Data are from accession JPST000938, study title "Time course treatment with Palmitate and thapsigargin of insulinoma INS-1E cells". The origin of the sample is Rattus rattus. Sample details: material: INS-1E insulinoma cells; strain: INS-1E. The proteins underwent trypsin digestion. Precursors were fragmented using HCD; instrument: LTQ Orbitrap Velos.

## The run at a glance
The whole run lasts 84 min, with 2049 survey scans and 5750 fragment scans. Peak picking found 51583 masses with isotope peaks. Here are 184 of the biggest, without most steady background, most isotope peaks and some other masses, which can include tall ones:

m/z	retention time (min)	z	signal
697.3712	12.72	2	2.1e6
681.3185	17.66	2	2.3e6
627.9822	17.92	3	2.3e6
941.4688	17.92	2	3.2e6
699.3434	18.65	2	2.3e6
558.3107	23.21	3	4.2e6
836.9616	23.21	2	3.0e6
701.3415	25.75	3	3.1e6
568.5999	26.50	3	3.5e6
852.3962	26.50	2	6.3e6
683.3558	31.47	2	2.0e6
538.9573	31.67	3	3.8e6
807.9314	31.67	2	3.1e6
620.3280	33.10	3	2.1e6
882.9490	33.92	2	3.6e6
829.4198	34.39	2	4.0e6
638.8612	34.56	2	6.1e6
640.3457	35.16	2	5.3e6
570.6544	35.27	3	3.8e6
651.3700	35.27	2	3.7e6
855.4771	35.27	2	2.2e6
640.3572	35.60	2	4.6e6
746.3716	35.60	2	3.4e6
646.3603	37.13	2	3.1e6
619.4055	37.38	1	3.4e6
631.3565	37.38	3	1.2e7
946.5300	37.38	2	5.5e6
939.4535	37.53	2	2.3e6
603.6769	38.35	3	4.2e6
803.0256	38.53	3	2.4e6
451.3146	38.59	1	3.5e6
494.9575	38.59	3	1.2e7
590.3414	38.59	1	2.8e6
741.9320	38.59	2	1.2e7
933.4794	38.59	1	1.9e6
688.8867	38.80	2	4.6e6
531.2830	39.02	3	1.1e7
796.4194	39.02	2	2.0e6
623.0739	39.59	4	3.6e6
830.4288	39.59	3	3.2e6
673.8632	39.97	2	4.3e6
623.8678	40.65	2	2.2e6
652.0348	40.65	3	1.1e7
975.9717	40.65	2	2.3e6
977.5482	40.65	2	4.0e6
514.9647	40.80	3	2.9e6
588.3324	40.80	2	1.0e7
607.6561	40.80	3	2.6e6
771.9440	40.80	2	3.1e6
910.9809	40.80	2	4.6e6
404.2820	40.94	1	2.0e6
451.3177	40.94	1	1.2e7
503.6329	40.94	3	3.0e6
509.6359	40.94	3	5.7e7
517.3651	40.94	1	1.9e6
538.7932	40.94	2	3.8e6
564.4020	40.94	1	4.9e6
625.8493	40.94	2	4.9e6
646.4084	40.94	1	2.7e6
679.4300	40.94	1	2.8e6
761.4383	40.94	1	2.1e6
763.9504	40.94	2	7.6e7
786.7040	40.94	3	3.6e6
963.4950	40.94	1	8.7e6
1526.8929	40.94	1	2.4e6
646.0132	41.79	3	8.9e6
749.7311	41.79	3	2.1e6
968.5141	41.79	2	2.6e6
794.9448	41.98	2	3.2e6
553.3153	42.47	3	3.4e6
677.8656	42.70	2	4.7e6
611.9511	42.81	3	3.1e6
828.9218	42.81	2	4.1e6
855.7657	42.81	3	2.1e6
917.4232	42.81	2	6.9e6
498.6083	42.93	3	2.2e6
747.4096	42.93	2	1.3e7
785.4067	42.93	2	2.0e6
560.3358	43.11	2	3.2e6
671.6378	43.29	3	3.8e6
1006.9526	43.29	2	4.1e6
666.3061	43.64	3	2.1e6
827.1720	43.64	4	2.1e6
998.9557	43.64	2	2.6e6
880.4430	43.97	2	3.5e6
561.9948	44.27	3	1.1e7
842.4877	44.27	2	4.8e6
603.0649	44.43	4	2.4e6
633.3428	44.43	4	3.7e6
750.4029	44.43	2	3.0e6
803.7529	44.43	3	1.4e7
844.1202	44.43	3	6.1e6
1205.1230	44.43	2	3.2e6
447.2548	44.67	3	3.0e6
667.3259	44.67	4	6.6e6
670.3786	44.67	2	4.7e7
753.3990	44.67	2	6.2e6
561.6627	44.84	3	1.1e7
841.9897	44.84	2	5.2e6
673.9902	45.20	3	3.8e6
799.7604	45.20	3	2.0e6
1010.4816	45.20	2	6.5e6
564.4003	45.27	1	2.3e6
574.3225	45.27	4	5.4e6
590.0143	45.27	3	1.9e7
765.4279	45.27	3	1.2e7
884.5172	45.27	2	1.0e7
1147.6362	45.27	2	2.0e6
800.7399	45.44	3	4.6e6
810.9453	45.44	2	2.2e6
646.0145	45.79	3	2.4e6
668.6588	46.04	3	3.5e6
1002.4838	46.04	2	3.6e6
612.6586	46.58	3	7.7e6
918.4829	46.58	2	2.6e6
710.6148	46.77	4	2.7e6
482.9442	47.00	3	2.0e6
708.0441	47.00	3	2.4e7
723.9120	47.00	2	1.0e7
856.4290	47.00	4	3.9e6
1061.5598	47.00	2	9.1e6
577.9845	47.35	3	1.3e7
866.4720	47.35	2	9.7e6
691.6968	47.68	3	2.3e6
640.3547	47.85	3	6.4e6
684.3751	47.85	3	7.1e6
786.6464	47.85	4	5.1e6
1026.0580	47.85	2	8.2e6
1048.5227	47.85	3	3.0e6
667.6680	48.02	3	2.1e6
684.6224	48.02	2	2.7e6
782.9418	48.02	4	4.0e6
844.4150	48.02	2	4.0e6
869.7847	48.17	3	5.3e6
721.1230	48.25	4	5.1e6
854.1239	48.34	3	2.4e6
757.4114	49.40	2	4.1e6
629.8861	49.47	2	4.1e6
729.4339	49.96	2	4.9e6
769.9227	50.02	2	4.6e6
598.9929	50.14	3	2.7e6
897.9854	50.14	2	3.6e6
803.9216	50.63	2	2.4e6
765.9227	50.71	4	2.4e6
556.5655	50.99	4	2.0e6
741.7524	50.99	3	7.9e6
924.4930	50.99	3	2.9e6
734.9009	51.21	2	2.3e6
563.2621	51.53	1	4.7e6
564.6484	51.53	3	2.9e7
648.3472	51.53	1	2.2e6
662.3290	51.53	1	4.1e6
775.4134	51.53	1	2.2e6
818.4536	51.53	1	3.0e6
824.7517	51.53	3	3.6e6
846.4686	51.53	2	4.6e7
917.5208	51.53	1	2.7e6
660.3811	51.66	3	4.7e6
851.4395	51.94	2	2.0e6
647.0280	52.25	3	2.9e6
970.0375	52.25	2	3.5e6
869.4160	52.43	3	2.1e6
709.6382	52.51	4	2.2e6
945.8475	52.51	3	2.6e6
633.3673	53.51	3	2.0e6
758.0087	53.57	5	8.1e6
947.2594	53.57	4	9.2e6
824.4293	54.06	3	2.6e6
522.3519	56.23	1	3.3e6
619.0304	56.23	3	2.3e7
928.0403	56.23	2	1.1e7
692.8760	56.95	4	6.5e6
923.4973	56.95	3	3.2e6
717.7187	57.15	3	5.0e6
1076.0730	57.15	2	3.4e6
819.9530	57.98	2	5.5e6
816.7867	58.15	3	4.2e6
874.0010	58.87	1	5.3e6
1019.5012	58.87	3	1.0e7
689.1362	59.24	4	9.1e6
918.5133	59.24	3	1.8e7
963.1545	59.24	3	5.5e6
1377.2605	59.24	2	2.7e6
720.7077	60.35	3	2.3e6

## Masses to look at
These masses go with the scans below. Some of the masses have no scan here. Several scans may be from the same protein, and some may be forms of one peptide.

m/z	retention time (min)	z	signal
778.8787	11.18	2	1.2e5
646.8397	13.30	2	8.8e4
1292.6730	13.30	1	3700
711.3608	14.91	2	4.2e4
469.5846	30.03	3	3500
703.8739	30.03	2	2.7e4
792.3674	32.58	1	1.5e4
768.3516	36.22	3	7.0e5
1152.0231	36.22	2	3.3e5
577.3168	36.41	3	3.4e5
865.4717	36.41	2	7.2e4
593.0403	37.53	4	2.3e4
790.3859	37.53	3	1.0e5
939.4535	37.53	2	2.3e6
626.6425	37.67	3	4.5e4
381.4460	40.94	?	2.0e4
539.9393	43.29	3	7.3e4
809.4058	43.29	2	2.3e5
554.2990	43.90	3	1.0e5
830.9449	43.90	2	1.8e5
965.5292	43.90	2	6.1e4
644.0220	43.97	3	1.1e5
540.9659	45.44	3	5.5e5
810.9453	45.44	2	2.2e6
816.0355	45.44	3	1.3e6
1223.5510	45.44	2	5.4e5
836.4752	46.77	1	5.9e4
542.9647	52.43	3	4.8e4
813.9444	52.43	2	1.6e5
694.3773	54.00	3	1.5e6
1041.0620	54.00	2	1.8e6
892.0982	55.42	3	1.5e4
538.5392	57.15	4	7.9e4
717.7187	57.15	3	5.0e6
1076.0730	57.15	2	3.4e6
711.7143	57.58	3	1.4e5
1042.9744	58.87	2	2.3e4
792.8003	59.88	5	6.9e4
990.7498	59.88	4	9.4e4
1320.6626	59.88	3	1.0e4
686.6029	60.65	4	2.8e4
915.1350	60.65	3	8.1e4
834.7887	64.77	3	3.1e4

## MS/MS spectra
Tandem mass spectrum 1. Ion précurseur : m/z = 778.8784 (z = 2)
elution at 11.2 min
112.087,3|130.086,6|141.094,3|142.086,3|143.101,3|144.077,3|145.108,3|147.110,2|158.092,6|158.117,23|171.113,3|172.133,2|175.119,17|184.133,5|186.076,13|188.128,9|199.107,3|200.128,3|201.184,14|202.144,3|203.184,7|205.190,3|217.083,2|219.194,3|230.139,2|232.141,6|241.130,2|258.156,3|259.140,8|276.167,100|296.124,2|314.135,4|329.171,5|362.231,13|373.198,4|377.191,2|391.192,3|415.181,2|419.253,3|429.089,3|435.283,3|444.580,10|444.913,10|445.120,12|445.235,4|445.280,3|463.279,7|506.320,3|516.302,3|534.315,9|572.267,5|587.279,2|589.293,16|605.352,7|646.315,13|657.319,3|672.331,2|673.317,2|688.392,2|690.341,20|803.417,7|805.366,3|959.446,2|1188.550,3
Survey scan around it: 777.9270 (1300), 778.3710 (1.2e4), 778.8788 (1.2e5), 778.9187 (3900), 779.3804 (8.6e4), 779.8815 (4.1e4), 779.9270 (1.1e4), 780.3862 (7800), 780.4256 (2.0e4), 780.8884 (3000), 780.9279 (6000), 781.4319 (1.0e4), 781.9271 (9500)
Best candidate: (+304.21)-GTAAM(+15.99)DTPTDTR [firm, 99%]
Peaks accounted for: y1 at 175.119, y2 at 276.167, y3 at 391.192, y5 at 589.293, y6 at 690.341, y7 at 805.366, b1 at 362.231, b2 at 463.279, b3 at 534.315, b4 at 605.352, y1-17 at 158.092, y2-18 at 258.156, y2-17 at 259.140, y5-17 at 572.267, y6-18 at 672.331, y6-17 at 673.317, y9-64 at 959.446, b3-18 at 516.302, b5-64 at 688.392, b6-64 at 803.417, a2 at 435.283, a3 at 506.320, int. TP-28 at 171.113, int. TP at 199.107, int. DT at 217.083, int. DTP-18 at 296.124, int. DTP at 314.135, int. DTPT at 415.181, Imm-R-17 at 112.087

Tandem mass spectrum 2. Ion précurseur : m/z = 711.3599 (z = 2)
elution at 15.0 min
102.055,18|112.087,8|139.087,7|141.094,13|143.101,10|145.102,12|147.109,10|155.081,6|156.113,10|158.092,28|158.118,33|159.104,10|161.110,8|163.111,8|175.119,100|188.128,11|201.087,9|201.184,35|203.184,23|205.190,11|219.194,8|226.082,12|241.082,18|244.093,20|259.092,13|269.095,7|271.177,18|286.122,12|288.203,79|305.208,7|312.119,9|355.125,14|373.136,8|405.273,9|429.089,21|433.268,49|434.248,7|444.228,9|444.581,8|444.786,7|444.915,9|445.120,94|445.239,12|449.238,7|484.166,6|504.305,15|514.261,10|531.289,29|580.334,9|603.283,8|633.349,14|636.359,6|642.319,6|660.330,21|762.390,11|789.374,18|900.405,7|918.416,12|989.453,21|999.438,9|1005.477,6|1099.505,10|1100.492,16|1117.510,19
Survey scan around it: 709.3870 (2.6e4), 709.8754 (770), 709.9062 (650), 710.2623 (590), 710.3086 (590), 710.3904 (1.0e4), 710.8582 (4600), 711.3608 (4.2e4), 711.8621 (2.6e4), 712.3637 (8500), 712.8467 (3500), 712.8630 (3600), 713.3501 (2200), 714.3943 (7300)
Best candidate: (+304.21)-QAEEENELR [firm, 99%]
Peaks accounted for: y1 at 175.119, y2 at 288.203, y4 at 531.289, y5 at 660.330, y6 at 789.374, y7 at 918.416, y8 at 989.453, b1 at 433.268, b2 at 504.305, b3 at 633.349, b4 at 762.390, b6 at 1005.477, y1-17 at 158.092, y2-17 at 271.177, y4-17 at 514.261, y5-18 at 642.319, y7-18 at 900.405, a1 at 405.273, int. AE at 201.087, int. EN-18 at 226.082, int. EE-18 at 241.082, int. EN at 244.093, int. EE at 259.092, int. EEN-18 at 355.125, int. EEN at 373.136, Imm-E at 102.055, Imm-R-17 at 112.087, intact tag at 305.208

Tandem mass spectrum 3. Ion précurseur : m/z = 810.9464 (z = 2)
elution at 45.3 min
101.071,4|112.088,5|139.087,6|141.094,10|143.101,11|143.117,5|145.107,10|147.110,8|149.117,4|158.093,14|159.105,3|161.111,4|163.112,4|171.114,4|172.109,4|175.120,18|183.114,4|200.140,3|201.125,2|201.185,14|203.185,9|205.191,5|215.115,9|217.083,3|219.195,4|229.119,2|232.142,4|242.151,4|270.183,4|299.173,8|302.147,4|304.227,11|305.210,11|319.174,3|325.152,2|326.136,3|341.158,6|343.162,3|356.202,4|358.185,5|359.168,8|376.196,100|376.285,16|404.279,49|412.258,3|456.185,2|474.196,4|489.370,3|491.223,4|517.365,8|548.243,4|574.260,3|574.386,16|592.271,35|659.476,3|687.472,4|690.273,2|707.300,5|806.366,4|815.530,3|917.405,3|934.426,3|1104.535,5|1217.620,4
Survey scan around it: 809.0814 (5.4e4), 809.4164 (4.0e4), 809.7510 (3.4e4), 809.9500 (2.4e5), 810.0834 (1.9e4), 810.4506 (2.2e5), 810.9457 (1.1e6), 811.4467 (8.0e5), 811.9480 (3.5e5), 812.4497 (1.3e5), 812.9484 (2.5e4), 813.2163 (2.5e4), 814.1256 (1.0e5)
Best candidate: (+304.21)-VLGIQVDTDGSGR [firm, 99%]
Peaks accounted for: y1 at 175.120, y2 at 232.142, y3 at 319.174, y4 at 376.196, y5 at 491.223, y6 at 592.271, y7 at 707.300, y8 at 806.366, y9 at 934.426, y11 at 1104.535, y12 at 1217.620, b1 at 404.279, b2 at 517.365, b3 at 574.386, b4 at 687.472, b5 at 815.530, y1-17 at 158.093, y2-17 at 215.115, y3-17 at 302.147, y4-18 at 358.185, y4-17 at 359.168, y5-17 at 474.196, y6-18 at 574.260, y7-17 at 690.273, y9-17 at 917.405, a1 at 376.285, a2 at 489.370, a4 at 659.476, int. LG-28 at 143.117, int. LG at 171.114, int. DT at 217.083, int. IQ at 242.151, int. GIQ at 299.173, int. QVD at 343.162, int. LGIQ at 412.258, Imm-Q at 101.071, Imm-R-17 at 112.088, intact tag at 305.210

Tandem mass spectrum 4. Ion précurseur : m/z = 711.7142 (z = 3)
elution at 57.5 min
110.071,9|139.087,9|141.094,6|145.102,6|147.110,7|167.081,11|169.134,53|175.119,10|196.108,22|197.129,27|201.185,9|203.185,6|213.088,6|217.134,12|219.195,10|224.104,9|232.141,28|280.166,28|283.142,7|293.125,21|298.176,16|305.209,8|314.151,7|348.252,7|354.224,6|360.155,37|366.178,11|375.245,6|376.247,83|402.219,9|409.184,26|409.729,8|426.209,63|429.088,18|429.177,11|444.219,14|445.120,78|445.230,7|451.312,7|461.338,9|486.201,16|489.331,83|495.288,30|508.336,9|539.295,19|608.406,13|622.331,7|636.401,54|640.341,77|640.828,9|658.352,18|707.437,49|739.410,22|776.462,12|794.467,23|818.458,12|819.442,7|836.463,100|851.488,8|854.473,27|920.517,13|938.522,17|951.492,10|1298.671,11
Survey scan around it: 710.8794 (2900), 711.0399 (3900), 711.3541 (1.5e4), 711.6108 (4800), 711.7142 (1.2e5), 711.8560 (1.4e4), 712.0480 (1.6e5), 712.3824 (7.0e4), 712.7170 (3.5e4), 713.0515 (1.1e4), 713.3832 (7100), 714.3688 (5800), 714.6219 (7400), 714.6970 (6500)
Best candidate: no peptide assigned

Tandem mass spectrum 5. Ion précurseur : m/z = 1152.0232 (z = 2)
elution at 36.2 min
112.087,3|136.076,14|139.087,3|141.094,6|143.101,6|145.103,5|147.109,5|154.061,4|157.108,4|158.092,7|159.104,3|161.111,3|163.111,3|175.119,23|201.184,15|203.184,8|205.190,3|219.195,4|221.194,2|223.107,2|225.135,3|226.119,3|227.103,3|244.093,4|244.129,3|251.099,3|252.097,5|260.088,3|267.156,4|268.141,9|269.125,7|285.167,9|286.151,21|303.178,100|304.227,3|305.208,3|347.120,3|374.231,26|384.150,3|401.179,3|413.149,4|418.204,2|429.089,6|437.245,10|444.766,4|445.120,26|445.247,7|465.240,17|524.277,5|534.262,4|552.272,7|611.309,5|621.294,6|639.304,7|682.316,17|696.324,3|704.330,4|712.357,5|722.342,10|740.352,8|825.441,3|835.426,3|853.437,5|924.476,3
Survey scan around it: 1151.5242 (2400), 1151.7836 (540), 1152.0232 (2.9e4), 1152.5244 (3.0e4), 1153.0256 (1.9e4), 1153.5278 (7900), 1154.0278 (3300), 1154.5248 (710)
Best candidate: (+304.21)-C(+57.02)SSTLATSYSSGDYTDQR [firm, 99%]
Peaks accounted for: y1 at 175.119, y2 at 303.178, y3 at 418.204, y5 at 682.316, b1 at 465.240, b2 at 552.272, b3 at 639.304, b4 at 740.352, b5 at 853.437, b6 at 924.476, y1-18 at 157.108, y1-17 at 158.092, y2-18 at 285.167, y2-17 at 286.151, y3-17 at 401.179, b2-18 at 534.262, b3-18 at 621.294, b4-18 at 722.342, b5-18 at 835.426, a1 at 437.245, a2 at 524.277, a3 at 611.309, a4 at 712.357, a5 at 825.441, int. SY-28 at 223.107, int. DQ at 244.093, int. SY at 251.099, int. SGD at 260.088, int. SSGD at 347.120, Imm-R-17 at 112.087, Imm-Y at 136.076, intact tag at 305.208

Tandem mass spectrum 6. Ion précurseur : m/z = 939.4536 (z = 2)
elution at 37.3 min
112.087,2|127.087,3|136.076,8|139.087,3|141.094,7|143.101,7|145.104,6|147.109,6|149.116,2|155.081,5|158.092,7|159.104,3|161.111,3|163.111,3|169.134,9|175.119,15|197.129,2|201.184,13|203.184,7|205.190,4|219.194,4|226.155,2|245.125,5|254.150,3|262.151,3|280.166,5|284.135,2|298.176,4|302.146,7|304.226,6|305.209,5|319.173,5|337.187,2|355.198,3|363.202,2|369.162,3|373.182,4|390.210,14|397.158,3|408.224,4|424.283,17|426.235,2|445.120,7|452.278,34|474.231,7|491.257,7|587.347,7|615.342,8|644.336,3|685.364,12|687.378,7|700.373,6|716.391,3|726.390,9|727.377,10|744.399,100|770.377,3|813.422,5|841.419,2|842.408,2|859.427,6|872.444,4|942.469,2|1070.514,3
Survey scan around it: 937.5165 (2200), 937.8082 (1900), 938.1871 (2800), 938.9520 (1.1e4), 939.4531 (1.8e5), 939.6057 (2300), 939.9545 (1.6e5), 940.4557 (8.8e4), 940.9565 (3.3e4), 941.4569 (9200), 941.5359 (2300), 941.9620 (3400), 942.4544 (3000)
Best candidate: (+304.21)-FYEQM(+15.99)N(+0.98)GPVTAGSR [good, 90%]
Peaks accounted for: y1 at 175.119, y2 at 262.151, y3 at 319.173, y4 at 390.210, y5 at 491.257, y7 at 687.378, y9 at 859.427, b1 at 452.278, b2 at 615.342, b4 at 872.444, y1-17 at 158.092, y2-17 at 245.125, y3-17 at 302.146, y4-17 at 373.182, y5-17 at 474.231, y8-17 at 727.377, y9-18 at 841.419, y9-17 at 842.408, y10-64 at 942.469, y11-64 at 1070.514, a1 at 424.283, a2 at 587.347, a3 at 716.391, int. GP-28 at 127.087, int. GP at 155.081, int. PV-28 at 169.134, int. PV at 197.129, int. GPV at 254.150, int. PVT-18 at 280.166, int. PVT at 298.176, int. GPVT at 355.198, int. PVTAG at 426.235, Imm-R-17 at 112.087, Imm-Y at 136.076, intact tag at 305.209

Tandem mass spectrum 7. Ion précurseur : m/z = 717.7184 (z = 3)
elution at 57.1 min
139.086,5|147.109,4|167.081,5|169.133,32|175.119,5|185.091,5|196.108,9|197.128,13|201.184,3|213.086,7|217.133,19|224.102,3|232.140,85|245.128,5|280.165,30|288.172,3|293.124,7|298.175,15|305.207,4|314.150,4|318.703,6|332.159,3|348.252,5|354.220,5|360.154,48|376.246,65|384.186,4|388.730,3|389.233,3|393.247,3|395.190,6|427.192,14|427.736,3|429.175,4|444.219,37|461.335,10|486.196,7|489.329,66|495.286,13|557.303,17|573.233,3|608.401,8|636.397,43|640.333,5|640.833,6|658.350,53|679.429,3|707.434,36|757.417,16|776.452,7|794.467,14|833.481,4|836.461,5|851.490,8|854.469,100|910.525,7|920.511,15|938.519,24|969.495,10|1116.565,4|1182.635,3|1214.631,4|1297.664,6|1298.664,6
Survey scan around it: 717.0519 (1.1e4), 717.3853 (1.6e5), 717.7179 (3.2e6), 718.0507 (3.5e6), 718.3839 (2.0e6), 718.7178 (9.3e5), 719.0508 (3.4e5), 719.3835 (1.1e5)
Best candidate: (+304.21)-AIFASGSPFDPVTLPDGR [firm, 99%]
Peaks accounted for: y1 at 175.119, y2 at 232.140, y4 at 444.219, y5 at 557.303, y6 at 658.350, y7 at 757.417, y8 at 854.469, y8^2+ at 427.736, y9 at 969.495, y10 at 1116.565, b1 at 376.246, b2 at 489.329, b3 at 636.397, b4 at 707.434, b5 at 794.467, b6 at 851.490, b7 at 938.519, b9 at 1182.635, b10 at 1297.664, y4-17 at 427.192, y6-18 at 640.333, y8-18 at 836.461, b5-18 at 776.452, b6-18 at 833.481, b7-18 at 920.511, a1 at 348.252, a2 at 461.335, a3 at 608.401, a7 at 910.525, int. SP-18 at 167.081, int. PV-28 at 169.133, int. SP at 185.091, int. PV at 197.128, int. DP at 213.086, int. PF-28 at 217.133, int. PF at 245.128, int. PVT-18 at 280.165, int. PVT at 298.175, int. SPF-18 at 314.150, int. SPF at 332.159, int. PFD at 360.154, intact tag at 305.207, b10 13C at 1298.664

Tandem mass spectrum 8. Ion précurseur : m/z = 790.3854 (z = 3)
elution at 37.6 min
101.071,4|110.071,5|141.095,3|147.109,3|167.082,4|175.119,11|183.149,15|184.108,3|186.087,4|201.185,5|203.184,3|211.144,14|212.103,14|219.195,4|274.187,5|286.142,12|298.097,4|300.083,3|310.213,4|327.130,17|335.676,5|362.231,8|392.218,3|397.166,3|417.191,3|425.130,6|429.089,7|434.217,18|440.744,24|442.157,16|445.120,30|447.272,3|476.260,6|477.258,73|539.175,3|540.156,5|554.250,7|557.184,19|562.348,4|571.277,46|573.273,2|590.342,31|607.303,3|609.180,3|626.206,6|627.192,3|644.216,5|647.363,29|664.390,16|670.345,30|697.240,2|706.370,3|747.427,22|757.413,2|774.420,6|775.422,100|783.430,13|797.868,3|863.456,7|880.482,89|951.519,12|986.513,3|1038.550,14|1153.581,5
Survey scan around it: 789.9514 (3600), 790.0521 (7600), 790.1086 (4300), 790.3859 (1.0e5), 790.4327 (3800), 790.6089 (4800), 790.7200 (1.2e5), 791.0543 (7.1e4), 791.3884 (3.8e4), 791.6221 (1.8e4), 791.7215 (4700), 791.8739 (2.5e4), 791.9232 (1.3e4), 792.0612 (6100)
Best candidate: (+304.21)-GDIGQPNDDDSAPLVHC(+57.02)VR [firm, 99%]
Peaks accounted for: y1 at 175.119, y2 at 274.187, y3 at 434.217, y4 at 571.277, y4^2+ at 286.142, y5 at 670.345, y5^2+ at 335.676, y6 at 783.430, y6^2+ at 392.218, y7 at 880.482, y7^2+ at 440.744, y8 at 951.519, y8^2+ at 476.260, y9 at 1038.550, y10 at 1153.581, y14^2+ at 797.868, b1 at 362.231, b2 at 477.258, b3 at 590.342, b4 at 647.363, b5 at 775.422, b7 at 986.513, y3-17 at 417.191, y4-17 at 554.250, y7-17 at 863.456, b5-18 at 757.413, a3 at 562.348, a5 at 747.427, int. PL-28 at 183.149, int. PN-28 at 184.108, int. GQ at 186.087, int. PL at 211.144, int. PN at 212.103, int. HC(+57.02) at 298.097, int. PLV at 310.213, int. PND at 327.130, int. VHC(+57.02) at 397.166, int. PNDD at 442.157, int. PLVH at 447.272, int. PNDDD at 557.184, int. PLVHC(+57.02) at 607.303, int. PNDDDS at 644.216, int. PLVHC(+57.02)V at 706.370, Imm-Q at 101.071, Imm-H at 110.071

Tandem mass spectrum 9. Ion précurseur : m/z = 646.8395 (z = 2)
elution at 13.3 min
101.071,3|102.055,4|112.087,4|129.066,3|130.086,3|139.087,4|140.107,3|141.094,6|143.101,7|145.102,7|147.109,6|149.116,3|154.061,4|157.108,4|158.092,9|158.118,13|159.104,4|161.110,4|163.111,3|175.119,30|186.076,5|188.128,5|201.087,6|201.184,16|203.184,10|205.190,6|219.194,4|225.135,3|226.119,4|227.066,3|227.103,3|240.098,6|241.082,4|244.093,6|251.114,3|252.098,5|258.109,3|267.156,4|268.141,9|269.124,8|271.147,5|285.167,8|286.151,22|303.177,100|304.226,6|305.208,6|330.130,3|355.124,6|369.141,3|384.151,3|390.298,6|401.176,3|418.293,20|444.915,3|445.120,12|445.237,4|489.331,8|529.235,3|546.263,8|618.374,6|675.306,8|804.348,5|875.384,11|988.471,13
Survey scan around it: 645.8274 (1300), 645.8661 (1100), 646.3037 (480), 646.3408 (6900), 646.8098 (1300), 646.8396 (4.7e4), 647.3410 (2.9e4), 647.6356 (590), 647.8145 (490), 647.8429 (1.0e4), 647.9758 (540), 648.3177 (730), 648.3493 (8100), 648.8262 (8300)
Best candidate: (+304.21)-IAEEQDQR [firm, 99%]
Peaks accounted for: y1 at 175.119, y2 at 303.177, y4 at 546.263, y5 at 675.306, y6 at 804.348, y7 at 875.384, b1 at 418.293, b2 at 489.331, b3 at 618.374, y1-18 at 157.108, y1-17 at 158.092, y2-18 at 285.167, y2-17 at 286.151, y3-17 at 401.176, y4-17 at 529.235, a1 at 390.298, int. AE at 201.087, int. EQ-18 at 240.098, int. QD at 244.093, int. EQ at 258.109, int. AEE at 330.130, Imm-Q at 101.071, Imm-E at 102.055, Imm-R-17 at 112.087, intact tag at 305.208

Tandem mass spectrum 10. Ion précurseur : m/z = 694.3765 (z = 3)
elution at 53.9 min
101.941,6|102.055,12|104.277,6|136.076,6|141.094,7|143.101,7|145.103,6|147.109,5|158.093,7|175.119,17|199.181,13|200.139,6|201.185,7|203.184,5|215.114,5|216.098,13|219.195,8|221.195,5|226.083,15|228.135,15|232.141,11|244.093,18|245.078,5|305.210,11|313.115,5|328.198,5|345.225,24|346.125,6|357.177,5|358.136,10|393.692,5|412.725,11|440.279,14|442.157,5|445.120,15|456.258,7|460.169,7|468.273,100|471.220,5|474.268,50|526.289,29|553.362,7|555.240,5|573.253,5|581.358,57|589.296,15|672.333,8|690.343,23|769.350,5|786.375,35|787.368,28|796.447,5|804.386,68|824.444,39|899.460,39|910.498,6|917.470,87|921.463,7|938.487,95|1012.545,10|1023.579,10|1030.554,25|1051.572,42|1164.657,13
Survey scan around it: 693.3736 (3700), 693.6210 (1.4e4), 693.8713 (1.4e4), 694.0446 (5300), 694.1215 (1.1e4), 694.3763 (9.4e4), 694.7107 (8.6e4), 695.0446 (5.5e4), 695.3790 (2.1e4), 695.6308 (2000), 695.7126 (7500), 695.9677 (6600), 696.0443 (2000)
Best candidate: (+304.21)-YINENLIINTDELGR [firm, 99%]
Peaks accounted for: y1 at 175.119, y2 at 232.141, y3 at 345.225, y4 at 474.268, y5 at 589.296, y6 at 690.343, y7 at 804.386, y8 at 917.470, y9 at 1030.554, b1 at 468.273, b2 at 581.358, b4 at 824.444, b5 at 938.487, b6 at 1051.572, b7 at 1164.657, y1-17 at 158.093, y2-17 at 215.114, y3-17 at 328.198, y4-18 at 456.258, y6-18 at 672.333, y7-18 at 786.375, y7-18^2+ at 393.692, y8-18 at 899.460, y9-18 at 1012.545, b5-17 at 921.463, a1 at 440.279, a2 at 553.362, a4 at 796.447, a5 at 910.498, a6 at 1023.579, int. IN-28 at 200.139, int. NT at 216.098, int. NE-18 at 226.083, int. IN at 228.135, int. NE at 244.093, int. DE at 245.078, int. TDE at 346.125, int. INE at 357.177, int. NEN at 358.136, int. NTDE at 460.169, int. INEN at 471.220, Imm-E at 102.055, Imm-Y at 136.076, intact tag at 305.210, y7-18 13C at 787.368

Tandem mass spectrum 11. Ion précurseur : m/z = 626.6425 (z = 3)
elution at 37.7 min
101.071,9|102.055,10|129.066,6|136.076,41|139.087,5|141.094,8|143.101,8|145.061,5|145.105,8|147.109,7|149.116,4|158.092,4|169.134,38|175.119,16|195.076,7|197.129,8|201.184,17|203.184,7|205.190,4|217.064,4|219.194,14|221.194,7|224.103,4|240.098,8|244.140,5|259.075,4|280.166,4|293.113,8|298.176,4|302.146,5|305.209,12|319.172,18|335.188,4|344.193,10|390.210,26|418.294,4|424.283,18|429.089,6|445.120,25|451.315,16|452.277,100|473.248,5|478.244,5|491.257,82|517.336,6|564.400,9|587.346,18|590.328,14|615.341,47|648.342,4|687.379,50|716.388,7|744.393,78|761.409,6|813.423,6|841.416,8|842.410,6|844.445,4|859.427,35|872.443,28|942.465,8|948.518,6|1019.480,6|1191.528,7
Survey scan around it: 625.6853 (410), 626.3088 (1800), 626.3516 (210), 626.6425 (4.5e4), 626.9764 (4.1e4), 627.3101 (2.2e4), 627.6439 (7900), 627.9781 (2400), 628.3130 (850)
Same neutral mass as scan 6, in a different charge state and at about the same time. Shared peaks include that scan's b2, b4, y1, y3, y4, y5, y7 and y9.
Best candidate: (+304.21)-FYEQM(+15.99)N(+0.98)GPVTAGSR [good, 90%]
Peaks accounted for: y1 at 175.119, y3 at 319.172, y4 at 390.210, y5 at 491.257, y6 at 590.328, y7 at 687.379, y7^2+ at 344.193, y9 at 859.427, b1 at 452.277, b2 at 615.341, b3 at 744.393, b4 at 872.443, b5 at 1019.480, b7 at 1191.528, y1-17 at 158.092, y2-18 at 244.140, y3-17 at 302.146, y5-18 at 473.248, y7-18^2+ at 335.188, y9-18 at 841.416, y10-64 at 942.465, a1 at 424.283, a2 at 587.346, a3 at 716.388, a4 at 844.445, int. AG at 129.066, int. GS at 145.061, int. PV-28 at 169.134, int. PV at 197.129, int. PVT-18 at 280.166, int. YE at 293.113, int. PVT at 298.176, Imm-Q at 101.071, Imm-E at 102.055, Imm-Y at 136.076, intact tag at 305.209, y9-18 13C at 842.410

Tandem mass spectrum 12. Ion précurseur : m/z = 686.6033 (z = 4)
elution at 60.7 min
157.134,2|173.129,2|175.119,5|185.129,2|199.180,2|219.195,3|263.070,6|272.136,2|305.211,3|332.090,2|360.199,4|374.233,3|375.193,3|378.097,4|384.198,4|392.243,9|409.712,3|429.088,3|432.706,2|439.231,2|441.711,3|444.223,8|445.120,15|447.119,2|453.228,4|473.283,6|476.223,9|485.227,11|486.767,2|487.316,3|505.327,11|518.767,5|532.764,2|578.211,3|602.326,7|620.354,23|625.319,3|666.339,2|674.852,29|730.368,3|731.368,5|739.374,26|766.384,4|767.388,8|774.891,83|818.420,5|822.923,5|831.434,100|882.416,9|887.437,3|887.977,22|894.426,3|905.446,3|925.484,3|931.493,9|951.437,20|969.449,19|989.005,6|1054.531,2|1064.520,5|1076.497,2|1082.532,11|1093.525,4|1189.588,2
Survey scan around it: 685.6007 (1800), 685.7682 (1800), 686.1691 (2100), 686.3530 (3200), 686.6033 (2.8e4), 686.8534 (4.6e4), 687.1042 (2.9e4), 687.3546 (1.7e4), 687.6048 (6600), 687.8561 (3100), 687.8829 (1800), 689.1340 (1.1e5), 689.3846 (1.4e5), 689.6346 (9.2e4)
Best candidate: (+304.21)-SLDM(+15.99)DSIIAEVRAQYEEIANR [firm, 99%]
Peaks accounted for: y1 at 175.119, y3 at 360.199, y4 at 473.283, y5 at 602.326, y6 at 731.368, y7 at 894.426, y9 at 1093.525, y10^2+ at 625.319, y11^2+ at 674.852, y12^2+ at 739.374, y13^2+ at 774.891, y14^2+ at 831.434, y15^2+ at 887.977, y16^2+ at 931.493, y17^2+ at 989.005, b1 at 392.243, b2 at 505.327, b3 at 620.354, b4 at 767.388, b5 at 882.416, b6 at 969.449, b7 at 1082.532, b14^2+ at 925.484, y2-17 at 272.136, y9-17 at 1076.497, y11-17^2+ at 666.339, y12-18^2+ at 730.368, y13-17^2+ at 766.384, y14-17^2+ at 822.923, b2-18 at 487.316, b5-64 at 818.420, b6-64 at 905.446, b6-18 at 951.437, b7-18 at 1064.520, a7 at 1054.531, int. IA-28 at 157.134, int. IA at 185.129, int. DM(+15.99) at 263.070, int. DM(+15.99)D at 378.097, intact tag at 305.211

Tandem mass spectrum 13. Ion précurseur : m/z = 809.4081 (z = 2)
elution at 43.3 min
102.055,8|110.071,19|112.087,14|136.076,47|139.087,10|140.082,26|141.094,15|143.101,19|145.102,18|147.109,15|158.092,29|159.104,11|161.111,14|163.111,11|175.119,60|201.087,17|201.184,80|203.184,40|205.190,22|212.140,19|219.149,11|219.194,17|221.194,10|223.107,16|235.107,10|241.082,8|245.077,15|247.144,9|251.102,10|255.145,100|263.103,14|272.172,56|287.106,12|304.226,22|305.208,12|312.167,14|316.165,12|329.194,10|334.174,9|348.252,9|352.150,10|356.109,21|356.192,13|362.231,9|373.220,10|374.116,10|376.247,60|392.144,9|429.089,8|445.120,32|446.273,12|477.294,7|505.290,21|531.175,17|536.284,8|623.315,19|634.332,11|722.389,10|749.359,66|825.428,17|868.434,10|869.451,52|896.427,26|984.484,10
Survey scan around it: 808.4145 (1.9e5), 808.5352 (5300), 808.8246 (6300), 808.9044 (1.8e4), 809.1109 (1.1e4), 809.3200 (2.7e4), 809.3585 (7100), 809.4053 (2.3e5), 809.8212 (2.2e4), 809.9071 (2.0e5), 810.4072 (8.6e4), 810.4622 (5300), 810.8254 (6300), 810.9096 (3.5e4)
Best candidate: (+304.21)-AEEDFVSYTPR [firm, 99%]
Peaks accounted for: y1 at 175.119, y2 at 272.172, y3 at 373.220, y4 at 536.284, y5 at 623.315, y5^2+ at 312.167, y6 at 722.389, y7 at 869.451, y8 at 984.484, b1 at 376.247, b2 at 505.290, b3 at 634.332, b4 at 749.359, b5 at 896.427, y1-17 at 158.092, y2-17 at 255.145, y3-17 at 356.192, a1 at 348.252, a2 at 477.294, a5 at 868.434, int. FV-28 at 219.149, int. SY-28 at 223.107, int. DF-28 at 235.107, int. ED at 245.077, int. FV at 247.144, int. SY at 251.102, int. DF at 263.103, int. FVS-18 at 316.165, int. FVS at 334.174, int. SYT at 352.150, int. EED-18 at 356.109, int. EED at 374.116, int. EDF at 392.144, Imm-E at 102.055, Imm-R-17 at 112.087, Imm-Y at 136.076, intact tag at 305.208

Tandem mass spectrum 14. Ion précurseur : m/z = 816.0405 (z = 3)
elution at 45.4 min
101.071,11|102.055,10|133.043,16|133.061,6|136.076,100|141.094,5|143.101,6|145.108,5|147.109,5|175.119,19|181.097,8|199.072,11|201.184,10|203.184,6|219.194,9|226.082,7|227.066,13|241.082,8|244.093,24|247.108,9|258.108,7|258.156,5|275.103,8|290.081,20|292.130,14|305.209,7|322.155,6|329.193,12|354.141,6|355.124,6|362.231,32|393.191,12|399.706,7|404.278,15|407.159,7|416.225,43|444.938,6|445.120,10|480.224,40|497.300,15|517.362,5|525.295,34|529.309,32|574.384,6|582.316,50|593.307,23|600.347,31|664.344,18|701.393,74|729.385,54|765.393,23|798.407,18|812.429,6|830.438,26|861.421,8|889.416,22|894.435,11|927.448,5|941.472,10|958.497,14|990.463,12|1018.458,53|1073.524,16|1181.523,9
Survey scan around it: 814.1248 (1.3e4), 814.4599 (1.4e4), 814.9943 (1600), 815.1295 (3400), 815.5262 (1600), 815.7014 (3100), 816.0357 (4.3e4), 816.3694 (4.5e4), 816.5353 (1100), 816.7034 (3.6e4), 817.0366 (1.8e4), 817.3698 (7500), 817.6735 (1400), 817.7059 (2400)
Best candidate: (+304.21)-GYGFC(+57.02)EYQDQETALSAM(+15.99)R [good, 90%]
Peaks accounted for: y1 at 175.119, y2 at 322.155, y3 at 393.191, y4 at 480.224, y5 at 593.307, y6 at 664.344, y7 at 765.393, y8 at 894.435, b1 at 362.231, b2 at 525.295, b3 at 582.316, b4 at 729.385, b5 at 889.416, b6 at 1018.458, b7 at 1181.523, y2-64 at 258.156, y3-64 at 329.193, y4-64 at 416.225, y5-64 at 529.309, y6-64 at 600.347, y8-64 at 830.438, y9-64 at 958.497, y10-64 at 1073.524, a2 at 497.300, a4 at 701.393, a5 at 861.421, a6 at 990.463, int. QD at 244.093, int. QE at 258.108, int. C(+57.02)E at 290.081, int. YQ at 292.130, int. YQD at 407.159, Imm-Q at 101.071, Imm-E at 102.055, Imm-C(cam) at 133.043, Imm-Y at 136.076, intact tag at 305.209

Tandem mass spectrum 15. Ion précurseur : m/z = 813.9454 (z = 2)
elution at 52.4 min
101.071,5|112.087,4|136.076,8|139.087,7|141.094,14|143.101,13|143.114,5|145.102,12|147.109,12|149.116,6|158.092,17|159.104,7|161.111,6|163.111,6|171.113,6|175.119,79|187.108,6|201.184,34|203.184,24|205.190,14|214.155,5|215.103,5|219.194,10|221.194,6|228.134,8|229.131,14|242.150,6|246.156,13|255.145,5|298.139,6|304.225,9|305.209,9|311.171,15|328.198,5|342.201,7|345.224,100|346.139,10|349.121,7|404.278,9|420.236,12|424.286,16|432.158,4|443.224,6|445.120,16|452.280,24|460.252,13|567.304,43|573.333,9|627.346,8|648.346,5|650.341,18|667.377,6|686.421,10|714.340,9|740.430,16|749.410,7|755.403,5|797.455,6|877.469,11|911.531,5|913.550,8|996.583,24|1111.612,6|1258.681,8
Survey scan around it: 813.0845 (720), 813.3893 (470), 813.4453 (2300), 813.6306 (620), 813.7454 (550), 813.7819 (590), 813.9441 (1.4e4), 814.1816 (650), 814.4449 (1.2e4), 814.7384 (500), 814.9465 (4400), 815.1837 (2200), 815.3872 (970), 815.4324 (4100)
Best candidate: (+304.21)-FDM(+15.99)VQLIDVAR [firm, 99%]
Peaks accounted for: y1 at 175.119, y2 at 246.156, y3 at 345.224, y4 at 460.252, y5 at 573.333, y6 at 686.421, y8 at 913.550, b1 at 452.280, b2 at 567.304, b3 at 714.340, y1-17 at 158.092, y2-17 at 229.131, y3-17 at 328.198, y4-17 at 443.224, y7-17 at 797.455, y9-64 at 996.583, y10-64 at 1111.612, b3-64 at 650.341, b4-64 at 749.410, b5-64 at 877.469, a1 at 424.286, int. VA-28 at 143.114, int. VA at 171.113, int. DV-28 at 187.108, int. QL-28 at 214.155, int. DV at 215.103, int. VQ at 228.134, int. QL at 242.150, int. LID at 342.201, Imm-Q at 101.071, Imm-R-17 at 112.087, intact tag at 305.209

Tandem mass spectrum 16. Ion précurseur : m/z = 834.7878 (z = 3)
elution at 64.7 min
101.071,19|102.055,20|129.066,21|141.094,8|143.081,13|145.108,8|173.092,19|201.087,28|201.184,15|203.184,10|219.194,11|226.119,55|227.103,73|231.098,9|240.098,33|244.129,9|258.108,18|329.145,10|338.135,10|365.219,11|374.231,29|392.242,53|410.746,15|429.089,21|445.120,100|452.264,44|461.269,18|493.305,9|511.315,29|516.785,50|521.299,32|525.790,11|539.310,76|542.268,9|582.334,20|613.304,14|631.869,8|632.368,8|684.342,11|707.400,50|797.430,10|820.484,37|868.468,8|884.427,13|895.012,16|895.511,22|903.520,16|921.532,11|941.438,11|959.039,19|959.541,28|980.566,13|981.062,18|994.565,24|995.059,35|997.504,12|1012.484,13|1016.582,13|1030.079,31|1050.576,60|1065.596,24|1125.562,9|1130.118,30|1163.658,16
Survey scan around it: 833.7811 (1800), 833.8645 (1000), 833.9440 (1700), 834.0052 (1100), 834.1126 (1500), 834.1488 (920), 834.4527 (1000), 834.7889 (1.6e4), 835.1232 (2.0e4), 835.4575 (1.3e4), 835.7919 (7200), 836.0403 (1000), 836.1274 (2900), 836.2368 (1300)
Best candidate: (+304.21)-SFPALTELVLAARDQAAAEQP [firm, 99%]
Peaks accounted for: y2 at 244.129, b1 at 392.242, b2 at 539.310, b4 at 707.400, b5 at 820.484, b6 at 921.532, b7 at 1050.576, b8 at 1163.658, b14^2+ at 895.012, b15^2+ at 959.039, b16^2+ at 994.565, b17^2+ at 1030.079, b18^2+ at 1065.596, b19^2+ at 1130.118, y2-18 at 226.119, y2-17 at 227.103, b2-18 at 521.299, b6-18 at 903.520, a2 at 511.315, int. AA at 143.081, int. AE-28 at 173.092, int. AE at 201.087, int. TE at 231.098, int. EQ-18 at 240.098, int. EQ at 258.108, int. AEQ at 329.145, Imm-Q at 101.071, Imm-E at 102.055, b14^2+ 13C at 895.511, b15^2+ 13C at 959.541, b16^2+ 13C at 995.059

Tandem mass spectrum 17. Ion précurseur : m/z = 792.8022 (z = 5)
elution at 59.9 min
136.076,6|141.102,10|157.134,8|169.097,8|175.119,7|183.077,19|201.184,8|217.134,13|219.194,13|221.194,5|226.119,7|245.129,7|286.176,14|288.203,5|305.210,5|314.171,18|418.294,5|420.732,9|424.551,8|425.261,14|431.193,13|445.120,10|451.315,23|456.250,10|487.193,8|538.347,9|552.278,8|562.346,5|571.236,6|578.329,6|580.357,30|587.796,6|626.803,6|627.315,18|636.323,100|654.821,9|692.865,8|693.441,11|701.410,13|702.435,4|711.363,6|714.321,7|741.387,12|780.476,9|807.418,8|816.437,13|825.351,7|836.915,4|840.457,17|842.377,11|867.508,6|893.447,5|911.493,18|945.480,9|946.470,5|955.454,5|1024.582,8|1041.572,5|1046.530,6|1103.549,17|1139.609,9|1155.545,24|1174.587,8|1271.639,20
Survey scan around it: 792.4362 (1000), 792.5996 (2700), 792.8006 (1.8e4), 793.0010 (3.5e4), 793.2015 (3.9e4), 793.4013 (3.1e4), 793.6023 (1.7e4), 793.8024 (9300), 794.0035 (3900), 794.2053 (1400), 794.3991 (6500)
Best candidate: (+42.01)-SAIQNLHSFDPFADASK(+304.21)GDDLLPAGTEDYIHIR [firm, 99%]
Peaks accounted for: y1 at 175.119, y2 at 288.203, y3 at 425.261, y4 at 538.347, y5 at 701.410, y6 at 816.437, y7 at 945.480, y8 at 1046.530, y9 at 1103.549, y9^2+ at 552.278, y10 at 1174.587, y10^2+ at 587.796, y11 at 1271.639, y11^2+ at 636.323, y11^3+ at 424.551, y12^2+ at 692.865, b3 at 314.171, b8 at 893.447, b10 at 1155.545, b11^2+ at 626.803, y11-18^2+ at 627.315, b2-18 at 183.077, a3 at 286.176, int. PA-28 at 141.102, int. PA at 169.097, int. PF-28 at 217.134, int. PAG at 226.119, int. PF at 245.129, int. DPFA at 431.193, int. HSFD at 487.193, int. PAGTED at 571.236, Imm-Y at 136.076, intact tag at 305.210, y7 13C at 946.470

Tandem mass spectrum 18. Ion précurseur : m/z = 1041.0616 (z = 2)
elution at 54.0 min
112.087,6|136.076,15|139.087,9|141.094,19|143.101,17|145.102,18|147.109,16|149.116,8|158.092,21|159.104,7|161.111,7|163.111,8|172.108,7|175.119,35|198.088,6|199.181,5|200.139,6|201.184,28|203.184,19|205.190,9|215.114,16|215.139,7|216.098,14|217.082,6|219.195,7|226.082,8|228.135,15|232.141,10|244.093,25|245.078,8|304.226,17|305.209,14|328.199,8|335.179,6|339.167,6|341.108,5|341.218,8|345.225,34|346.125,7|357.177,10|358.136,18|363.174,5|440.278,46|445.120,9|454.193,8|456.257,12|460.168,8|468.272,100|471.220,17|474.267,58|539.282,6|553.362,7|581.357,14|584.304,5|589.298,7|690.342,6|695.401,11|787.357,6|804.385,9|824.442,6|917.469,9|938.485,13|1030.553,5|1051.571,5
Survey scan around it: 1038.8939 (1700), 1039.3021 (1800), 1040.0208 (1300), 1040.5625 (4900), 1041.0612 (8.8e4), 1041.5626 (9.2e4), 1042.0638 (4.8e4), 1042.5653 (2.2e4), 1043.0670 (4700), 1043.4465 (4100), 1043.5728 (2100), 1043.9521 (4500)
The same neutral mass as scan 10, at another charge and at about the same time. The peaks in common include that scan's y2, y3, y4, y5, y6, y7, y8 and y9.
Best candidate: (+304.21)-YINENLIINTDELGR [firm, 99%]
Peaks accounted for: y1 at 175.119, y2 at 232.141, y3 at 345.225, y4 at 474.267, y5 at 589.298, y6 at 690.342, y7 at 804.385, y8 at 917.469, y9 at 1030.553, b1 at 468.272, b2 at 581.357, b3 at 695.401, b4 at 824.442, b5 at 938.485, b6 at 1051.571, y1-17 at 158.092, y2-17 at 215.114, y3-17 at 328.199, y4-18 at 456.257, y7-17 at 787.357, a1 at 440.278, a2 at 553.362, int. NT-18 at 198.088, int. IN-28 at 200.139, int. NT at 216.098, int. TD at 217.082, int. NE-18 at 226.082, int. IN at 228.135, int. NE at 244.093, int. DE at 245.078, int. INE-18 at 339.167, int. NLI at 341.218, int. TDE at 346.125, int. INE at 357.177, int. NEN at 358.136, int. NTDE at 460.168, int. INEN at 471.220, Imm-R-17 at 112.087, Imm-Y at 136.076, intact tag at 305.209

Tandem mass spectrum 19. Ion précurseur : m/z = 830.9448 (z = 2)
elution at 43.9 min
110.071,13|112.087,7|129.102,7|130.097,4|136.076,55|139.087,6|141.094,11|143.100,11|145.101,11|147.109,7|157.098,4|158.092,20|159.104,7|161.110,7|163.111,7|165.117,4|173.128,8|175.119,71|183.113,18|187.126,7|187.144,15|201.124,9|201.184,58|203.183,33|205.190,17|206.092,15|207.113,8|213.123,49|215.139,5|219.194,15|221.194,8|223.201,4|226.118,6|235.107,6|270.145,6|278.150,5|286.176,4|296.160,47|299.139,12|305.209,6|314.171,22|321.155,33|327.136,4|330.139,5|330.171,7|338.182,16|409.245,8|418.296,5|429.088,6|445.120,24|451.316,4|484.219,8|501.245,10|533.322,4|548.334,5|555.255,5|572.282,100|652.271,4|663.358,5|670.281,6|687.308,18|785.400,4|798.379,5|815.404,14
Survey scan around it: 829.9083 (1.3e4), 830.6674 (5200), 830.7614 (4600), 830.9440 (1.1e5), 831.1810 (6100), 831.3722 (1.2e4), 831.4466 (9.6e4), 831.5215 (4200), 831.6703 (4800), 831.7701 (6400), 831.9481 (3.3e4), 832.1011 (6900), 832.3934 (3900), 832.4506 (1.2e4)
Best candidate: (+42.01)-AVTLDK(+304.21)DAYYR [firm, 98%]
Peaks accounted for: y1 at 175.119, y2 at 338.182, y3 at 501.245, y4 at 572.282, y5 at 687.308, b2 at 213.123, b3 at 314.171, y1-17 at 158.092, y2-17 at 321.155, y3-17 at 484.219, y4-17 at 555.255, y5-17 at 670.281, b3-18 at 296.160, b4-18 at 409.245, a3 at 286.176, int. VT-28 at 173.128, int. VT-18 at 183.113, int. TL-28 at 187.144, int. VT at 201.124, int. AY-28 at 207.113, int. TL at 215.139, int. AY at 235.107, int. YY-28 at 299.139, int. YY at 327.136, int. TLD at 330.171, int. DK(+304.21) at 548.334, int. DK(+304.21)D at 663.358, Imm-R-17 at 112.087, Imm-Y at 136.076, intact tag at 305.209

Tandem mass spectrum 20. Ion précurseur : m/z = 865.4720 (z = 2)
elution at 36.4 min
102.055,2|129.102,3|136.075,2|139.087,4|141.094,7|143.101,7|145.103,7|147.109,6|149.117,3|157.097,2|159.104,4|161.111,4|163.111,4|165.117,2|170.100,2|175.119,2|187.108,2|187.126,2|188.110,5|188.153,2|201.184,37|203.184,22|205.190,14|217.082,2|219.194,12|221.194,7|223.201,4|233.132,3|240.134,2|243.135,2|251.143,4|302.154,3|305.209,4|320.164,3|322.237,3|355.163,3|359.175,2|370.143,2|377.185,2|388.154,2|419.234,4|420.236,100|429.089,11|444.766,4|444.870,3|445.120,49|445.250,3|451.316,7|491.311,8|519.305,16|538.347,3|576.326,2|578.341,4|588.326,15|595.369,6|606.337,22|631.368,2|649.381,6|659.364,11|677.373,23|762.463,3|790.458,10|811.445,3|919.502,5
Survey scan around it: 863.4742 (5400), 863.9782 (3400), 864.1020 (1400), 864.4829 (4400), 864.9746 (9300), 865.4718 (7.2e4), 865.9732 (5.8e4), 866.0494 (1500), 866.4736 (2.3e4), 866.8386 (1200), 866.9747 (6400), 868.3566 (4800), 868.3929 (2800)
Best candidate: (+304.21)-DVSALESEGSK(+304.21) [firm, 99%]
Peaks accounted for: y1 at 451.316, y2 at 538.347, y3 at 595.369, y5 at 811.445, b1 at 420.236, b2 at 519.305, b3 at 606.337, b4 at 677.373, b5 at 790.458, b6 at 919.502, b3-18 at 588.326, b4-18 at 659.364, a2 at 491.311, a3 at 578.341, a4 at 649.381, a5 at 762.463, int. VS at 187.108, int. ES at 217.082, int. LE at 243.135, Imm-E at 102.055, intact tag at 305.209

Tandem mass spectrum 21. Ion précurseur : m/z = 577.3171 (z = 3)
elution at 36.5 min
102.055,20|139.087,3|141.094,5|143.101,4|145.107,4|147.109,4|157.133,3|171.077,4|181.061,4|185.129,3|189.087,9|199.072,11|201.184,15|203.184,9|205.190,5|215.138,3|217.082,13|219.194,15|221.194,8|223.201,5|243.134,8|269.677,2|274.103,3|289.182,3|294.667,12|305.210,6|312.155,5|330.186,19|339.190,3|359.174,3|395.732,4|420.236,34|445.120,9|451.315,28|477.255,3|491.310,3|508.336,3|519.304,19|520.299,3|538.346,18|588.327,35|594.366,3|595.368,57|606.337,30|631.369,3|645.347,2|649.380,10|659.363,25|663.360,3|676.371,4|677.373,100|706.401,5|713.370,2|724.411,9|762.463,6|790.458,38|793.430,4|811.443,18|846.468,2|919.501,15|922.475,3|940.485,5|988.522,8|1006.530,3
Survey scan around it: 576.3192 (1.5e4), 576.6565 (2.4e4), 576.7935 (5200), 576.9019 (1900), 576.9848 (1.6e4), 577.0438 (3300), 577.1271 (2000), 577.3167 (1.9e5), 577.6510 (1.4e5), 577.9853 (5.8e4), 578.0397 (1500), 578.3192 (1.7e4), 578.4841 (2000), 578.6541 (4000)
The same neutral mass as scan 20, at another charge and at about the same time. Shared peaks include scan 20's b3, b4, b5, b6, y1, y2, y3 and y5.
Best candidate: (+304.21)-DVSALESEGSK(+304.21) [firm, 99%]
Peaks accounted for: y1 at 451.315, y2 at 538.346, y2^2+ at 269.677, y3 at 595.368, y4 at 724.411, y5 at 811.443, y6 at 940.485, b1 at 420.236, b2 at 519.304, b3 at 606.337, b4 at 677.373, b5 at 790.458, b6 at 919.501, b7 at 1006.530, y3-18^2+ at 289.182, y4-18 at 706.401, y5-18 at 793.430, y6-18 at 922.475, b3-18 at 588.327, b4-18 at 659.363, b7-18 at 988.522, a2 at 491.310, a4 at 649.380, a5 at 762.463, int. AL-28 at 157.133, int. AL at 185.129, int. ES-28 at 189.087, int. ES-18 at 199.072, int. LE-28 at 215.138, int. ES at 217.082, int. LE at 243.134, int. SEG at 274.103, Imm-E at 102.055, intact tag at 305.210, b2 13C at 520.299

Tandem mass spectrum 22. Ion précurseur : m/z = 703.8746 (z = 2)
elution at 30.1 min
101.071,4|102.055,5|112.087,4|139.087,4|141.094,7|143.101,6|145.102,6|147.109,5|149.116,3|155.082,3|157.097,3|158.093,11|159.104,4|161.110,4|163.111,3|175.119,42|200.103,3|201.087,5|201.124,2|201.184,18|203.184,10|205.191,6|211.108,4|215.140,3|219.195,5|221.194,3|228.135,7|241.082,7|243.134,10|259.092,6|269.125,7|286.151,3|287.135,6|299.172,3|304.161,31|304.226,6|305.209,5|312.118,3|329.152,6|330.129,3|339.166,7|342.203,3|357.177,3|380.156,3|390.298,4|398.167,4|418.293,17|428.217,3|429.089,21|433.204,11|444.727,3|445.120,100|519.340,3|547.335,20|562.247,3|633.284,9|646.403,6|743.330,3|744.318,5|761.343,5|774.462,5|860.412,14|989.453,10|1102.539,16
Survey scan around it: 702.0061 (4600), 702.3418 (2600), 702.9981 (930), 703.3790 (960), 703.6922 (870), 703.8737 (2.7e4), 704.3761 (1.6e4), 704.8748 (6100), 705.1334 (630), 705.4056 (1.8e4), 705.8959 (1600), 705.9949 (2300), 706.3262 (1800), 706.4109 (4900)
Best candidate: (+304.21)-LEVQAEEER [firm, 99%]
Peaks accounted for: y1 at 175.119, y2 at 304.161, y3 at 433.204, y4 at 562.247, y5 at 633.284, y6 at 761.343, y7 at 860.412, y8 at 989.453, b1 at 418.293, b2 at 547.335, b3 at 646.403, b4 at 774.462, y1-17 at 158.093, y2-18 at 286.151, y2-17 at 287.135, y6-18 at 743.330, y6-17 at 744.318, a1 at 390.298, a2 at 519.340, int. VQA at 299.172, int. AEE-18 at 312.118, int. AEE at 330.129, int. EVQ-18 at 339.166, int. EVQ at 357.177, int. EVQA at 428.217, Imm-Q at 101.071, Imm-E at 102.055, Imm-R-17 at 112.087, intact tag at 305.209

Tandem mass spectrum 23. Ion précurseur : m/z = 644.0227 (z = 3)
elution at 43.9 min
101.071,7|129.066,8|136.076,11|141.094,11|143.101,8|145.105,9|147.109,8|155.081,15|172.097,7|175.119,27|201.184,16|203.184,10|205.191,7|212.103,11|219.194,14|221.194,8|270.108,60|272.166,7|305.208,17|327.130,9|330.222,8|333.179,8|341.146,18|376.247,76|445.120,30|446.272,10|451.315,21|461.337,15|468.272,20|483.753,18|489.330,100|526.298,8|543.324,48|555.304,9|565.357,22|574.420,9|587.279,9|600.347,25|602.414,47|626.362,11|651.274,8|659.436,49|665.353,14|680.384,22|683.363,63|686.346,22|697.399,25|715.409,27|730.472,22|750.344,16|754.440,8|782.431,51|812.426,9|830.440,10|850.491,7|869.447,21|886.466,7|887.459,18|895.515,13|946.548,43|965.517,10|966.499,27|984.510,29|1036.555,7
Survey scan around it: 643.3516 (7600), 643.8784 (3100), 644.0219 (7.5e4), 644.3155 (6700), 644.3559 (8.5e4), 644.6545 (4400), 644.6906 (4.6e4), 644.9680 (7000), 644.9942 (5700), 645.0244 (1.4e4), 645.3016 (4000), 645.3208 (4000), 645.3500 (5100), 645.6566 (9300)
Best candidate: (+304.21)-ALIGATDPGDATPGTIR [firm, 99%]
Peaks accounted for: y1 at 175.119, y4 at 446.272, y5 at 543.324, y5^2+ at 272.166, y7 at 715.409, y8 at 830.440, y9 at 887.459, y10 at 984.510, b1 at 376.247, b2 at 489.330, b3 at 602.414, b4 at 659.436, b5 at 730.472, b7 at 946.548, y5-17 at 526.298, y6-18 at 626.362, y7-18 at 697.399, y8-18 at 812.426, y9-18 at 869.447, y10-18 at 966.499, y10-18^2+ at 483.753, a2 at 461.337, a3 at 574.420, precursor^2+ at 965.517, int. GA-28 at 101.071, int. GA at 129.066, int. PG at 155.081, int. DPG at 270.108, int. PGDA at 341.146, intact tag at 305.208

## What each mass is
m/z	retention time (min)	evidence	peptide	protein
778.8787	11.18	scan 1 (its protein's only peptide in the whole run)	(+304.21)-GTAAM(+15.99)DTPTDTR	Ercc4 (rests on one peptide)
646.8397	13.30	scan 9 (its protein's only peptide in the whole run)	(+304.21)-IAEEQDQR	Suco (rests on one peptide)
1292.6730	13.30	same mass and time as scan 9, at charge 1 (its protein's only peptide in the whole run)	(+304.21)-IAEEQDQR	Suco (rests on one peptide)
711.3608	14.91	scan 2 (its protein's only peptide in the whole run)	(+304.21)-QAEEENELR	Fmnl2 (rests on one peptide)
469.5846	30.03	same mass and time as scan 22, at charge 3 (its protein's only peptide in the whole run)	(+304.21)-LEVQAEEER	Pnn (rests on one peptide)
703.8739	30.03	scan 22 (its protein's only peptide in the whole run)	(+304.21)-LEVQAEEER	Pnn (rests on one peptide)
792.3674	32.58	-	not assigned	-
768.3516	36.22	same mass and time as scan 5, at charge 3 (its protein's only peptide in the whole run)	(+304.21)-C(+57.02)SSTLATSYSSGDYTDQR	Pcsk1 (rests on one peptide)
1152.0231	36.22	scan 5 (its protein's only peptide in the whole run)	(+304.21)-C(+57.02)SSTLATSYSSGDYTDQR	Pcsk1 (rests on one peptide)
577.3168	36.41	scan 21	(+304.21)-DVSALESEGSK(+304.21)	Spag9
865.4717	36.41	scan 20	(+304.21)-DVSALESEGSK(+304.21)	Spag9
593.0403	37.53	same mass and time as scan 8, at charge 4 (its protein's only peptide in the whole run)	(+304.21)-GDIGQPNDDDSAPLVHC(+57.02)VR	Htt (rests on one peptide)
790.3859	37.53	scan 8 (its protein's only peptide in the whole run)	(+304.21)-GDIGQPNDDDSAPLVHC(+57.02)VR	Htt (rests on one peptide)
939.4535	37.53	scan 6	(+304.21)-FYEQM(+15.99)N(+0.98)GPVTAGSR	Eef1d
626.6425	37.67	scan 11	(+304.21)-FYEQM(+15.99)N(+0.98)GPVTAGSR	Eef1d
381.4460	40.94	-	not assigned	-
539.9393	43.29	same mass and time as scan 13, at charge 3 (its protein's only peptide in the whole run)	(+304.21)-AEEDFVSYTPR	Pald1 (rests on one peptide)
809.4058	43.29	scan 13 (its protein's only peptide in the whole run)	(+304.21)-AEEDFVSYTPR	Pald1 (rests on one peptide)
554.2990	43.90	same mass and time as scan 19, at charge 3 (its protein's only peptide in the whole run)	(+42.01)-AVTLDK(+304.21)DAYYR	Supt16h (rests on one peptide)
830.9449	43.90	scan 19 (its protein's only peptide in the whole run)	(+42.01)-AVTLDK(+304.21)DAYYR	Supt16h (rests on one peptide)
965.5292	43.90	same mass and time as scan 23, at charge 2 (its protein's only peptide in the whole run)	(+304.21)-ALIGATDPGDATPGTIR	Nme3 (rests on one peptide)
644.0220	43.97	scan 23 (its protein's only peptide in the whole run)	(+304.21)-ALIGATDPGDATPGTIR	Nme3 (rests on one peptide)
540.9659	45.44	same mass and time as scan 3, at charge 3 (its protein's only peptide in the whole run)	(+304.21)-VLGIQVDTDGSGR	Mcm5 (rests on one peptide)
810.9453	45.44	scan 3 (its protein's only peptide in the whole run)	(+304.21)-VLGIQVDTDGSGR	Mcm5 (rests on one peptide)
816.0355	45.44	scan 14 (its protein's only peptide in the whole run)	(+304.21)-GYGFC(+57.02)EYQDQETALSAM(+15.99)R	Cstf2 (rests on one peptide)
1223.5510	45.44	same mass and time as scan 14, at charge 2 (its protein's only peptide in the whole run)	(+304.21)-GYGFC(+57.02)EYQDQETALSAM(+15.99)R	Cstf2 (rests on one peptide)
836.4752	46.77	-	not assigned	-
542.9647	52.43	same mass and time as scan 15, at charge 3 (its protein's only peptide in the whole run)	(+304.21)-FDM(+15.99)VQLIDVAR	Araf (rests on one peptide)
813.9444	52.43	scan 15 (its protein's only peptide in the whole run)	(+304.21)-FDM(+15.99)VQLIDVAR	Araf (rests on one peptide)
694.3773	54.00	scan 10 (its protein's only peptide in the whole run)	(+304.21)-YINENLIINTDELGR	Tcp1 (rests on one peptide)
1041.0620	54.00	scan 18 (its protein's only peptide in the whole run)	(+304.21)-YINENLIINTDELGR	Tcp1 (rests on one peptide)
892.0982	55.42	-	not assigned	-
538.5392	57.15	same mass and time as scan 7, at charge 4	(+304.21)-AIFASGSPFDPVTLPDGR	Me1
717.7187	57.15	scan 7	(+304.21)-AIFASGSPFDPVTLPDGR	Me1
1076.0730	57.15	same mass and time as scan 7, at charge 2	(+304.21)-AIFASGSPFDPVTLPDGR	Me1
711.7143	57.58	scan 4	not assigned	-
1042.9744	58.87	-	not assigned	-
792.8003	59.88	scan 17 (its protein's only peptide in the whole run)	(+42.01)-SAIQNLHSFDPFADASK(+304.21)GDDLLPAGTEDYIHIR	Eif1 (rests on one peptide)
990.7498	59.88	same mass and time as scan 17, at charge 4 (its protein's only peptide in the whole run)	(+42.01)-SAIQNLHSFDPFADASK(+304.21)GDDLLPAGTEDYIHIR	Eif1 (rests on one peptide)
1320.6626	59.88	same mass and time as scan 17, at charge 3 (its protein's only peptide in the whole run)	(+42.01)-SAIQNLHSFDPFADASK(+304.21)GDDLLPAGTEDYIHIR	Eif1 (rests on one peptide)
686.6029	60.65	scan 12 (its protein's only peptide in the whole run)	(+304.21)-SLDM(+15.99)DSIIAEVRAQYEEIANR	Krt8 (or a close relative) (rests on one peptide)
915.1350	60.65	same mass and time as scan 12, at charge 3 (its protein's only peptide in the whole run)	(+304.21)-SLDM(+15.99)DSIIAEVRAQYEEIANR	Krt8 (or a close relative) (rests on one peptide)
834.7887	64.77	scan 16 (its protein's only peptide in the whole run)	(+304.21)-SFPALTELVLAARDQAAAEQP	Cog2 (rests on one peptide)